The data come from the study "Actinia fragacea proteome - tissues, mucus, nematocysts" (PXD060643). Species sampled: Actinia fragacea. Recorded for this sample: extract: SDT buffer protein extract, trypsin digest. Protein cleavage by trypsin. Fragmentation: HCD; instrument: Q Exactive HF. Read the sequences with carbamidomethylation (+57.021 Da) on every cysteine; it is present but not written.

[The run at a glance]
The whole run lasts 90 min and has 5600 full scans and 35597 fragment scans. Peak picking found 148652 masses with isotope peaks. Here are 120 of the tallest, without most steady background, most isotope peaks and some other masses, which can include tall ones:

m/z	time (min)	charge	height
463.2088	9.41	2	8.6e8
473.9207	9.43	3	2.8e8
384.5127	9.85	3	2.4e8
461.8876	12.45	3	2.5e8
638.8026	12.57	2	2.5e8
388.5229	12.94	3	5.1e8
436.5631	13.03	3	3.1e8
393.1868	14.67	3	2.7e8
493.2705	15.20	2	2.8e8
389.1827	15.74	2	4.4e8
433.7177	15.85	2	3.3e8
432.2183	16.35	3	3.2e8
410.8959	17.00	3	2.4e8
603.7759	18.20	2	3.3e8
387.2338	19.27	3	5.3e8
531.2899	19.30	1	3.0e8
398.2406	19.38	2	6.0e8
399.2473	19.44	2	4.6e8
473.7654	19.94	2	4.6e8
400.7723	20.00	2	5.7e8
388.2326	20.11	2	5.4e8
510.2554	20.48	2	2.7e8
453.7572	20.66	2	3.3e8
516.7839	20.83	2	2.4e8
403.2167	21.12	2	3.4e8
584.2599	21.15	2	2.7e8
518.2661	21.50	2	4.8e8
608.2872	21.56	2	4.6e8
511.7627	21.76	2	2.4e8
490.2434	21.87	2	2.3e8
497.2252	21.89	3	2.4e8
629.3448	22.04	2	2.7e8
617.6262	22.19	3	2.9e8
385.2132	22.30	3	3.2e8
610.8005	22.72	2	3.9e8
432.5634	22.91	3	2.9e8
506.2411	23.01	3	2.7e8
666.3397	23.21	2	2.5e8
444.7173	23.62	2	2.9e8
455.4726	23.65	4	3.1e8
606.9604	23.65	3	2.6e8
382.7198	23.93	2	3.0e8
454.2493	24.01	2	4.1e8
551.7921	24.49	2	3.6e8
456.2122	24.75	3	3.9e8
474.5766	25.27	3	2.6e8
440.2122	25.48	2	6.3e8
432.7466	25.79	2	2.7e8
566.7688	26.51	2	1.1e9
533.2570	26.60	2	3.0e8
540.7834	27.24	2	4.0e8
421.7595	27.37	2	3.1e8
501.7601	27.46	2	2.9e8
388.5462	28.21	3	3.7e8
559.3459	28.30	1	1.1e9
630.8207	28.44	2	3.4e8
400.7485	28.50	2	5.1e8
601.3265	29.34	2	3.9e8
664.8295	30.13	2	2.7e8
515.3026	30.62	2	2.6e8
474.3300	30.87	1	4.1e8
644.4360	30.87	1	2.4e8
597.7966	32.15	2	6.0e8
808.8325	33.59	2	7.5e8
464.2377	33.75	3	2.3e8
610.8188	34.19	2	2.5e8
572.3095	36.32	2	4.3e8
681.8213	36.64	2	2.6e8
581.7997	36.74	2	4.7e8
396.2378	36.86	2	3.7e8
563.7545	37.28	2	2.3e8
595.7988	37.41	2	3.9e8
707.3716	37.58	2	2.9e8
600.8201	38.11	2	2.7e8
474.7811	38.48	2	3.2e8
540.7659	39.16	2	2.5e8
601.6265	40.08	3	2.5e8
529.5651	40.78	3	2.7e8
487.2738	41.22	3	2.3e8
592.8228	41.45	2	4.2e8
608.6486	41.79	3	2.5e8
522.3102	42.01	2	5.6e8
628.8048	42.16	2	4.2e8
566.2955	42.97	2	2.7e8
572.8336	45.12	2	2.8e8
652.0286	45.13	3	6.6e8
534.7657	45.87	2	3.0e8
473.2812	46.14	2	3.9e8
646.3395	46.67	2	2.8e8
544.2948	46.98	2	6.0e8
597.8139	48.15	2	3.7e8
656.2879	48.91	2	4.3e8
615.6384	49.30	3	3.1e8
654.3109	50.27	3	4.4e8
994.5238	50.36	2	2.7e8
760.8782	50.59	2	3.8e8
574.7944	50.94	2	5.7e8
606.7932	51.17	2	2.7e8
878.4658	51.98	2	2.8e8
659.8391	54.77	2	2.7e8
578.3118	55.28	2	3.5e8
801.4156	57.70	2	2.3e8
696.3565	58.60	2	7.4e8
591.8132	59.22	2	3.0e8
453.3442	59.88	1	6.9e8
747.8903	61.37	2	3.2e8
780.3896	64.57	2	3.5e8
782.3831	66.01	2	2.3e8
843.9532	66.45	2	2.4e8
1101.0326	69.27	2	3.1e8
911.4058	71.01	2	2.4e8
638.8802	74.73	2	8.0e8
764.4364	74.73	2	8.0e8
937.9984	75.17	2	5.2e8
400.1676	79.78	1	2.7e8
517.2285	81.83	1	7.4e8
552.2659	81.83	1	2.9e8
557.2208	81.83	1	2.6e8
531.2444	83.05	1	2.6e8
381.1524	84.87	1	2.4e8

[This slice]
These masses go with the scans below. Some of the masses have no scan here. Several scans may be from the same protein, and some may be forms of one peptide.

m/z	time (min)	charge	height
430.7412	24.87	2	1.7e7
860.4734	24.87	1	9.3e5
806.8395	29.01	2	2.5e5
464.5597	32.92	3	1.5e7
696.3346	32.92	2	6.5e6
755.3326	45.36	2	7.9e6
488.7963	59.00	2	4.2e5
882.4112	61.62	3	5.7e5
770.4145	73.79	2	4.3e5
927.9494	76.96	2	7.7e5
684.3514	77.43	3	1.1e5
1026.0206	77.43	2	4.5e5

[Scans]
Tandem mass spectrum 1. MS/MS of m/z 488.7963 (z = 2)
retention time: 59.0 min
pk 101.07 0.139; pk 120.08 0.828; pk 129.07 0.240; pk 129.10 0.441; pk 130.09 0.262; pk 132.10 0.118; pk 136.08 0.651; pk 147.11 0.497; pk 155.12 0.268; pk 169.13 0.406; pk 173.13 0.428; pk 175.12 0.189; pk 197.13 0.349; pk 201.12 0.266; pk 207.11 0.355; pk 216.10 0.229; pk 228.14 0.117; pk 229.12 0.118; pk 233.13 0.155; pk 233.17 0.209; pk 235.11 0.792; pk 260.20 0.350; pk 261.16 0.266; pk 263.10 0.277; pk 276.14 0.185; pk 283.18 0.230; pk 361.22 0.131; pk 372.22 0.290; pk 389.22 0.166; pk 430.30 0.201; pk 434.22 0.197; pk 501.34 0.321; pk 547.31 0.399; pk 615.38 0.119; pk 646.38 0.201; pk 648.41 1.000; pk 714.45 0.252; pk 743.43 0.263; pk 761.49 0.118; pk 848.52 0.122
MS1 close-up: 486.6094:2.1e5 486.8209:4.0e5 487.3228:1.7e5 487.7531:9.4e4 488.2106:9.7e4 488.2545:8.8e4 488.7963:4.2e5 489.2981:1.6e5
Peak labels: {"y1 +K": 147.11, "y2 +L": 260.20, "y4 +GL": 430.30, "y5 +A": 501.34, "y6 +F": 648.41, "y7 +I": 761.49, "y8 +S": 848.52, "b2 +AG": 129.07, "b3 +S": 216.10, "y1-H2O": 129.10, "y1-NH3": 130.09, "a2": 101.07, "int FAG": 276.14, "int IFAG": 389.22, "F immonium": 120.08}
Peptide matches:
1) AGSIFAGLLK (high)
Source protein: Sodium/glucose cotransporter 5-like (LOC116301626, A0A6P8IIE1, Actinia tenebrosa)

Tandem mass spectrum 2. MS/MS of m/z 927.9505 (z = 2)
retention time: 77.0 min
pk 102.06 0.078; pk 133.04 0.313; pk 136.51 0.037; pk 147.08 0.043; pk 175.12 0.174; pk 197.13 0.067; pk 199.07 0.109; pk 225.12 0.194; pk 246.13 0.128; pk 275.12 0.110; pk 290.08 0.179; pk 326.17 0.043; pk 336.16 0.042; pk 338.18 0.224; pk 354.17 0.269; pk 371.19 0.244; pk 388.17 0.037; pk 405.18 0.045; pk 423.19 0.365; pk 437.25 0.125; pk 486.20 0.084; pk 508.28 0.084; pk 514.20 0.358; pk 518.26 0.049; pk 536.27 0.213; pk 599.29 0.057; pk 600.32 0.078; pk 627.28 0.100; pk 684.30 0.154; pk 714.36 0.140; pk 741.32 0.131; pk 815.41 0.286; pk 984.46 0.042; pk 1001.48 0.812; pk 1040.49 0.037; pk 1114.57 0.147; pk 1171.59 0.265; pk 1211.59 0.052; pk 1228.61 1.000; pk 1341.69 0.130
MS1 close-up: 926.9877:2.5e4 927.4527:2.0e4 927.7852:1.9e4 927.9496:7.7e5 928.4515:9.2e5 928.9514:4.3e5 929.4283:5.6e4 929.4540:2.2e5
Peak labels: {"y1 +R": 175.12, "y2 +Y": 338.18, "y3 +V": 437.25, "y4 +Y": 600.32, "y5 +N": 714.36, "y6 +T": 815.41, "y7 +W": 1001.48, "y8 +I": 1114.57, "y9 +G": 1171.59, "y10 +G": 1228.61, "y11 +I": 1341.69, "b2 +[Gln->pyro-Glu]-QL": 225.12, "b3 +E": 354.17, "b4 +C": 514.20, "b5 +I": 627.28, "b6 +G": 684.30, "b7 +G": 741.32, "b9 +IW": 1040.49, "y7-NH3": 984.46, "y10-NH3": 1211.59, "b3-H2O": 336.16, "a2": 197.13, "a3": 326.17, "a4": 486.20, "a5": 599.29, "int EC": 290.08, "int CIGG": 388.17, "E immonium": 102.06, "C(cam) immonium": 133.04}
Peptide matches:
1) [Gln->pyro-Glu]-QLECIGGIWTNYVYR (high)
Source protein: Coadhesin-like (LOC116298718, A0A6P8I726, Actinia tenebrosa)

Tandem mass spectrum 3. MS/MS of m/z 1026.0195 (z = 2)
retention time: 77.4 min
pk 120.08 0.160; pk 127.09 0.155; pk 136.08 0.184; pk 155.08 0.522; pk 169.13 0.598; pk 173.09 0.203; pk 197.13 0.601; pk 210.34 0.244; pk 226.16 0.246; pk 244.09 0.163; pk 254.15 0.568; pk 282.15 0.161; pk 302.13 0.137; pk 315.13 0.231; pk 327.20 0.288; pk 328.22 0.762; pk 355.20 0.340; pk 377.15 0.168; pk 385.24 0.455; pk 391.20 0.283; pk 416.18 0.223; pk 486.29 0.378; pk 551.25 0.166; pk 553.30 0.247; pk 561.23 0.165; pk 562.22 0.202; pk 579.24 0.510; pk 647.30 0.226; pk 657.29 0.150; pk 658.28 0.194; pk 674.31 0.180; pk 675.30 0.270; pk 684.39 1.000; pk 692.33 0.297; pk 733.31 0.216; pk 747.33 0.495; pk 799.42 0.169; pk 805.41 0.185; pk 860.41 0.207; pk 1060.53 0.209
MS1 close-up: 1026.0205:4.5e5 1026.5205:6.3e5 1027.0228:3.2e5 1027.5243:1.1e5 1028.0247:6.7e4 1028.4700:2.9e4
Peak labels: {"y3 +PVL": 328.22, "y4 +G": 385.24, "y5 +T": 486.29, "y7 +PT": 684.39, "y8 +D": 799.42, "y10 +FN": 1060.53, "b2 +TA": 173.09, "b3 +E": 302.13, "b4 +N": 416.18, "b5 +Y": 579.24, "b6 +I": 692.33, "b7 +L": 805.41, "b2-H2O": 155.08, "b5-H2O": 561.23, "b5-NH3": 562.22, "b6-H2O": 674.31, "b6-NH3": 675.30, "a5": 551.25, "int PV-CO": 169.13, "int PV": 197.13, "int EN": 244.09, "int GPV": 254.15, "int AEN": 315.13, "int TGPV": 355.20, "int FND": 377.15, "int NYI": 391.20, "int PTTGPV": 553.30, "F immonium": 120.08, "Y immonium": 136.08}
Peptide matches:
1) TAENYILSVFNDPTTGPVL (high)
Source protein: von Willebrand factor A domain-containing protein 7-like (LOC116294290, A0A6P8HRI4, Actinia tenebrosa)

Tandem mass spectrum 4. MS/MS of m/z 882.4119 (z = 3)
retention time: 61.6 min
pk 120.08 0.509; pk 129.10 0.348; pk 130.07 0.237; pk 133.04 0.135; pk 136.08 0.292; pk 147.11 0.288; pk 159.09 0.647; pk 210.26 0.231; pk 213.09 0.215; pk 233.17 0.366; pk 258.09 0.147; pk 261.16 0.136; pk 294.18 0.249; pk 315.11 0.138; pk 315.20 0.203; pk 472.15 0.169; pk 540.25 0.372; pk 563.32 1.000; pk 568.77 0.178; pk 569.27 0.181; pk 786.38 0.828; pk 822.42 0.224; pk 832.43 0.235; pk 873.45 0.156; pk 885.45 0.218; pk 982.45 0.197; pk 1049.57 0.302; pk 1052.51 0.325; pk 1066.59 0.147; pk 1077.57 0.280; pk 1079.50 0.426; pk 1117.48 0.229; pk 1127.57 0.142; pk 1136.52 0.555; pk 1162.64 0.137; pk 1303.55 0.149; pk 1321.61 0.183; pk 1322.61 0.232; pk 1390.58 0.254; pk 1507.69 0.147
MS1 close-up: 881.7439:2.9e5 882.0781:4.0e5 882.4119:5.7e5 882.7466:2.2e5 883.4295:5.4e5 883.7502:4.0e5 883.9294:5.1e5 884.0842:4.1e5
Peak labels: {"y1 +K": 147.11, "y2 +F": 294.18, "y5 +PTA": 563.32, "y7 +CV": 822.42, "y8 +C": 982.45, "y9 +P": 1079.50, "y9++": 540.25, "y10 +G": 1136.52, "y10++": 568.77, "y11 +W": 1322.61, "b2 +FI": 261.16, "b9": 1052.51, "b12 +PDG": 1321.61, "b13 +W": 1507.69, "y1-H2O": 129.10, "a2": 233.17, "int PD": 213.09, "int PC": 258.09, "int GPC": 315.11, "F immonium": 120.08, "C(cam) immonium": 133.04, "W immonium": 159.09, "y10++ isotope": 569.27}
Peptide matches:
1) FISPHIQDNPDGWGPCCVPTAFK picked at isotope +2 (fairly high)
Source protein: Eukaryotic translation initiation factor 3 subunit D (LOC116299508, A0A6P8I609, Actinia tenebrosa)

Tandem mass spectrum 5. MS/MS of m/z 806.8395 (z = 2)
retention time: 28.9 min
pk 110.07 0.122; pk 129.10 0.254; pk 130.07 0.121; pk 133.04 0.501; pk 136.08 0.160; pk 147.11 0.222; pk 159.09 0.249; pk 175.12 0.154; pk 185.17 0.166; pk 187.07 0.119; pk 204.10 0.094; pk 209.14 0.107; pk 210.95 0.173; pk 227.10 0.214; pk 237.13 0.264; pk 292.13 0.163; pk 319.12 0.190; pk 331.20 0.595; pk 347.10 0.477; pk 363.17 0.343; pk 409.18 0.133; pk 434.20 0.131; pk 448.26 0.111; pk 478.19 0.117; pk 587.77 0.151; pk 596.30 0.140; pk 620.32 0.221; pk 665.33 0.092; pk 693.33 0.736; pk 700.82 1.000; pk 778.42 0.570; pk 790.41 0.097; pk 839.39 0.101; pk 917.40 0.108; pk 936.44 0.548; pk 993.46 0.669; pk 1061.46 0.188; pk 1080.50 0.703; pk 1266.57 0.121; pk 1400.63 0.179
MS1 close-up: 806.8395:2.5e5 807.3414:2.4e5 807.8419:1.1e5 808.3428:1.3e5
Peak labels: {"y1 +K": 147.11, "y5": 596.30, "y8 +GGE": 839.39, "y9 +P": 936.44, "y10 +G": 993.46, "y11 +S": 1080.50, "y12 +W": 1266.57, "b2 +GE": 187.07, "b3 +C": 347.10, "y1-H2O": 129.10, "C(cam) immonium": 133.04, "Y immonium": 136.08, "W immonium": 159.09}
Peptide matches:
1) GECWSGPGGENTYAK (high)
Source protein: Coadhesin-like (LOC116298718, A0A6P8I726, Actinia tenebrosa)

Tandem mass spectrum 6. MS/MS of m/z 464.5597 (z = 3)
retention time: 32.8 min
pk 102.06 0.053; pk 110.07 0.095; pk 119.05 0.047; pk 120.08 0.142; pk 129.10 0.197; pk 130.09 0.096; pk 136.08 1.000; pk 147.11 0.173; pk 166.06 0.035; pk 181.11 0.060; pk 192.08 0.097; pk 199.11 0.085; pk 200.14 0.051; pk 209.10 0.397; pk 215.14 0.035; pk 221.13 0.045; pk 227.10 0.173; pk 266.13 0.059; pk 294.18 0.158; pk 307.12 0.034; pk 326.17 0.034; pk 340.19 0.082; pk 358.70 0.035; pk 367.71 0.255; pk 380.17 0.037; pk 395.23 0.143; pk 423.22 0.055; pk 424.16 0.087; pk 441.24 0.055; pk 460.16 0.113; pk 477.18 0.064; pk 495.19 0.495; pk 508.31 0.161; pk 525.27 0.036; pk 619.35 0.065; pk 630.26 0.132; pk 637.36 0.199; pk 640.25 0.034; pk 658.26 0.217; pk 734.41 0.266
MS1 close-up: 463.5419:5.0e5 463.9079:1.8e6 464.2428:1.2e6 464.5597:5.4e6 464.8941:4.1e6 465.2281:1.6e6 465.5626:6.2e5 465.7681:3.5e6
Peak labels: {"y1 +K": 147.11, "y2 +F": 294.18, "y3 +T": 395.23, "y4 +L": 508.31, "y5 +E": 637.36, "y6 +P": 734.41, "y6++": 367.71, "b2 +AH": 209.10, "b3 +G": 266.13, "b5 +GG": 380.17, "b6 +D": 495.19, "b7 +Y": 658.26, "y1-H2O": 129.10, "y1-NH3": 130.09, "y5-H2O": 619.35, "y6-H2O++": 358.70, "b6-H2O": 477.18, "b7-H2O": 640.25, "a2": 181.11, "a7": 630.26, "int PE-CO": 199.11, "int LT": 215.14, "int PE": 227.10, "int PEL": 340.19, "int PELT": 441.24, "E immonium": 102.06, "H immonium": 110.07, "F immonium": 120.08, "Y immonium": 136.08}
Peptide matches:
1) AHGGGDYPELTFK (high)
Source protein: a variant or close relative of von Willebrand factor A domain-containing protein 7-like (LOC116294290, A0A6P8HRI4, Actinia tenebrosa)

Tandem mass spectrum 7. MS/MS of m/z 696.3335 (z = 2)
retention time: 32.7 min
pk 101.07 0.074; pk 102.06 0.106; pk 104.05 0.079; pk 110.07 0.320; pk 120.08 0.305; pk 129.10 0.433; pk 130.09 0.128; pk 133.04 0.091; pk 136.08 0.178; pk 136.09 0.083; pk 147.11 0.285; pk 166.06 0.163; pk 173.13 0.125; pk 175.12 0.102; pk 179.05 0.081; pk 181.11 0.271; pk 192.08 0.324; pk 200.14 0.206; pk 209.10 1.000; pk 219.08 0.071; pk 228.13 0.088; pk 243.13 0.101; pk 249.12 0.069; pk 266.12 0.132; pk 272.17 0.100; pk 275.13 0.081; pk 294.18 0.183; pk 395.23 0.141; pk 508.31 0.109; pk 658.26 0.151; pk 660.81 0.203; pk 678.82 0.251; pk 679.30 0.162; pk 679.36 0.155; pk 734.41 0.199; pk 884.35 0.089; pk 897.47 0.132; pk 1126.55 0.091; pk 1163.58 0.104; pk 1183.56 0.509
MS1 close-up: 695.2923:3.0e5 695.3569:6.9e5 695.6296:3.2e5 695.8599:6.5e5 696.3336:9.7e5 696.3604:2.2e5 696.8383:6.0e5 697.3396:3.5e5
The same neutral mass as scan 6, at another charge and at about the same time. Recurring here: that scan's b2, b3, b7, y1, y2, y3, y4 and y6.
Peak labels: {"y1 +K": 147.11, "y2 +F": 294.18, "y3 +T": 395.23, "y4 +L": 508.31, "y6 +PE": 734.41, "y7 +Y": 897.47, "y10 +GGD": 1126.55, "y11 +G": 1183.56, "y12++ +H": 660.81, "b2 +AH": 209.10, "b3 +G": 266.12, "b7": 658.26, "b9 +PE": 884.35, "y1-H2O": 129.10, "y1-NH3": 130.09, "a2": 181.11, "int EL": 243.13, "int TF": 249.12, "E immonium": 102.06, "H immonium": 110.07, "F immonium": 120.08, "Y immonium": 136.08}
Peptide matches:
1) AHGGGDYPELTFK (high)
Source protein: a variant or close relative of von Willebrand factor A domain-containing protein 7-like (LOC116294290, A0A6P8HRI4, Actinia tenebrosa)

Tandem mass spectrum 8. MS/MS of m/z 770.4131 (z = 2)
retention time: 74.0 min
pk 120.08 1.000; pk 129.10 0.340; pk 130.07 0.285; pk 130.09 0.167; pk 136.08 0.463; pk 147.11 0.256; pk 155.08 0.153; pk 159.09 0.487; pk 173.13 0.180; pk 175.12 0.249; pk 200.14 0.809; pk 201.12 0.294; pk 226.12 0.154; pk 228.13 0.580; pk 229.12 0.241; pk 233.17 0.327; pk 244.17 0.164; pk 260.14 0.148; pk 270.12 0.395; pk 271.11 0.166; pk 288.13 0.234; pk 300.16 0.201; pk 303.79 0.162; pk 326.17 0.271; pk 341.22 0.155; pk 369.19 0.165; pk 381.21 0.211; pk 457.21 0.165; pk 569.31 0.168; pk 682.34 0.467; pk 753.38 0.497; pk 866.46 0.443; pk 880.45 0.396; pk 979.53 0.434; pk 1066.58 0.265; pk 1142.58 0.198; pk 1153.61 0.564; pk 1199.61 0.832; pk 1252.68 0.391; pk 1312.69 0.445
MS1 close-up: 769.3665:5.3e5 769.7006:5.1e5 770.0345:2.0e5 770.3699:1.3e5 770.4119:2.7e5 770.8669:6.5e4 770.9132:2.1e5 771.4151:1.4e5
Peak labels: {"y1 +K": 147.11, "y6": 682.34, "y7 +A": 753.38, "y8 +L": 866.46, "y10 +SI": 1066.58, "y11 +S": 1153.61, "y12 +V": 1252.68, "b2 +WT": 288.13, "y1-H2O": 129.10, "y1-NH3": 130.09, "b2-H2O": 270.12, "b3-H2O": 369.19, "a2": 260.14, "Y immonium": 136.08, "W immonium": 159.09}
Peptide matches:
1) WTVSSILAGSDYLK (fairly high)
Source protein: Eukaryotic translation initiation factor 3 subunit D (LOC116299508, A0A6P8I609, Actinia tenebrosa)

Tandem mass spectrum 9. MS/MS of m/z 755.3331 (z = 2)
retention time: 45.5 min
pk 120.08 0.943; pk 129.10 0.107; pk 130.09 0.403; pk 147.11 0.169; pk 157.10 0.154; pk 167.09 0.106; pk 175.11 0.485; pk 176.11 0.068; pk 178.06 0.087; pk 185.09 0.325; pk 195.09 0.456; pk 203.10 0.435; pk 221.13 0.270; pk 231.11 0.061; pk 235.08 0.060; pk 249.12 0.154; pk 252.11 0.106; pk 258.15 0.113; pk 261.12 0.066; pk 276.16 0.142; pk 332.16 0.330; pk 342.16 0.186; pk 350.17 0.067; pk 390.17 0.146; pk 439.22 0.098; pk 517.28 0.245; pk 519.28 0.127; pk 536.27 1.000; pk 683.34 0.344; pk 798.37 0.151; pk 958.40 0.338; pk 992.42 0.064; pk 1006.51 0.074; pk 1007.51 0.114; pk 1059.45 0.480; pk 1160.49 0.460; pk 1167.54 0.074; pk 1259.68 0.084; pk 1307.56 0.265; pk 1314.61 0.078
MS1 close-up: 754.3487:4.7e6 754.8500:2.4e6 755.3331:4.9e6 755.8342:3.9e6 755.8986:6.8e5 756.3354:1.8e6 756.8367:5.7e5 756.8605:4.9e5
Peak labels: {"y1 +K": 147.11, "y2 +E": 276.16, "y3 +Y": 439.22, "y4 +P": 536.27, "y5 +F": 683.34, "y6 +D": 798.37, "y7 +C": 958.40, "y8 +T": 1059.45, "y9 +T": 1160.49, "y10 +F": 1307.56, "b2 +TT": 203.10, "b3 +F": 350.17, "y1-H2O": 129.10, "y1-NH3": 130.09, "y2-H2O": 258.15, "b2-H2O": 185.09, "b3-H2O": 332.16, "a2": 175.11, "int TF-CO": 221.13, "int TF-H2O": 231.11, "int TF": 249.12, "int PY": 261.12, "int PYE": 390.17, "F immonium": 120.08}
Peptide matches:
1) TTFTTCDFPYEK (high)
Source protein: Coadhesin-like (LOC116298718, A0A6P8I726, Actinia tenebrosa)

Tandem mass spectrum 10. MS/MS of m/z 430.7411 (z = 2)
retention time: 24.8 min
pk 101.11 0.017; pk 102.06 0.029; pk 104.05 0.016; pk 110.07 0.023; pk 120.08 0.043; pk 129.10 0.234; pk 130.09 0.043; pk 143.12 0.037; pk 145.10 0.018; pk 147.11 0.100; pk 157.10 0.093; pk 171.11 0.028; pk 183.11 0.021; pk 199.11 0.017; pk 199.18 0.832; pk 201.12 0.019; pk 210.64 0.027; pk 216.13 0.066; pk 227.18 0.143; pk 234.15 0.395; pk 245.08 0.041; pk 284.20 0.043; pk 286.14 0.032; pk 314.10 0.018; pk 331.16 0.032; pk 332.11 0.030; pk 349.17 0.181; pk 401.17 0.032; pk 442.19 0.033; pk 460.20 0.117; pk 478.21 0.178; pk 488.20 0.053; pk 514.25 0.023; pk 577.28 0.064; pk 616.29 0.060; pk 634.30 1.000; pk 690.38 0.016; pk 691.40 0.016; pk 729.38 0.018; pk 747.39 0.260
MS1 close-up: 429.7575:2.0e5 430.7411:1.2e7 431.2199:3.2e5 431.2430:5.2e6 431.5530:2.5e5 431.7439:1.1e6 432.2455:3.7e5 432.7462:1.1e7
Peak labels: {"y1 +K": 147.11, "y2 +S": 234.15, "y3 +D": 349.17, "y4 +E": 478.21, "y5 +V": 577.28, "y6 +G": 634.30, "y7 +L": 747.39, "b2 +LL": 227.18, "b3 +G": 284.20, "y1-H2O": 129.10, "y1-NH3": 130.09, "y2-H2O": 216.13, "y3-H2O": 331.16, "y4-H2O": 460.20, "y6-H2O": 616.29, "y7-H2O": 729.38, "a2": 199.18, "int LG-CO": 143.12, "int GV": 157.10, "int LG": 171.11, "int ED": 245.08, "int GVE": 286.14, "int EDS-H2O": 314.10, "int EDS": 332.11, "int GVED": 401.17, "K immonium": 101.11, "E immonium": 102.06}
Peptide matches:
1) LLGVEDSK (high)
Source protein: von Willebrand factor A domain-containing protein 7-like (LOC116294290, A0A6P8HRI4, Actinia tenebrosa)

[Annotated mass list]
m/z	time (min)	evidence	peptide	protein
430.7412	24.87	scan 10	LLGVEDSK	von Willebrand factor A domain-containing protein 7-like (A0A6P8HRI4)
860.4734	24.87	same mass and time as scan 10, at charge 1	LLGVEDSK	von Willebrand factor A domain-containing protein 7-like (A0A6P8HRI4)
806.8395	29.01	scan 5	GECWSGPGGENTYAK	Coadhesin-like (A0A6P8I726)
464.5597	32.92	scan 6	AHGGGDYPELTFK	a variant or close relative of von Willebrand factor A domain-containing protein 7-like (A0A6P8HRI4)
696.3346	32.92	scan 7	AHGGGDYPELTFK	a variant or close relative of von Willebrand factor A domain-containing protein 7-like (A0A6P8HRI4)
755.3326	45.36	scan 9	TTFTTCDFPYEK	Coadhesin-like (A0A6P8I726)
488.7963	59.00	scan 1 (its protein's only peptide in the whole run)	AGSIFAGLLK	Sodium/glucose cotransporter 5-like (A0A6P8IIE1) (rests on one peptide)
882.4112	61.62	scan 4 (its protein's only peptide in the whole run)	FISPHIQDNPDGWGPCCVPTAFK picked at isotope +2	Eukaryotic translation initiation factor 3 subunit D (A0A6P8I609) (rests on one peptide)
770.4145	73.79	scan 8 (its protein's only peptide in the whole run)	WTVSSILAGSDYLK	Eukaryotic translation initiation factor 3 subunit D (A0A6P8I609) (rests on one peptide)
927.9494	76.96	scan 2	[Gln->pyro-Glu]-QLECIGGIWTNYVYR	Coadhesin-like (A0A6P8I726)
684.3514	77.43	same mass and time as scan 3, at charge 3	TAENYILSVFNDPTTGPVL	von Willebrand factor A domain-containing protein 7-like (A0A6P8HRI4)
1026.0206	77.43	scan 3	TAENYILSVFNDPTTGPVL	von Willebrand factor A domain-containing protein 7-like (A0A6P8HRI4)

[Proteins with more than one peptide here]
- Scans 2, 5 and 9: 3 peptides of Coadhesin-like (LOC116298718, A0A6P8I726, Actinia tenebrosa). These scans cover residues 22-33, 99-113 and 139-153 of its 415 residues.
- Scans 3, 6, 7 and 10: 3 peptides of von Willebrand factor A domain-containing protein 7-like (LOC116294290, A0A6P8HRI4, Actinia tenebrosa) or of its close relatives.
- Scans 4 and 8: 2 peptides of Eukaryotic translation initiation factor 3 subunit D (LOC116299508, A0A6P8I609, Actinia tenebrosa). These scans cover residues 7-29 and 441-454 of its 555 residues.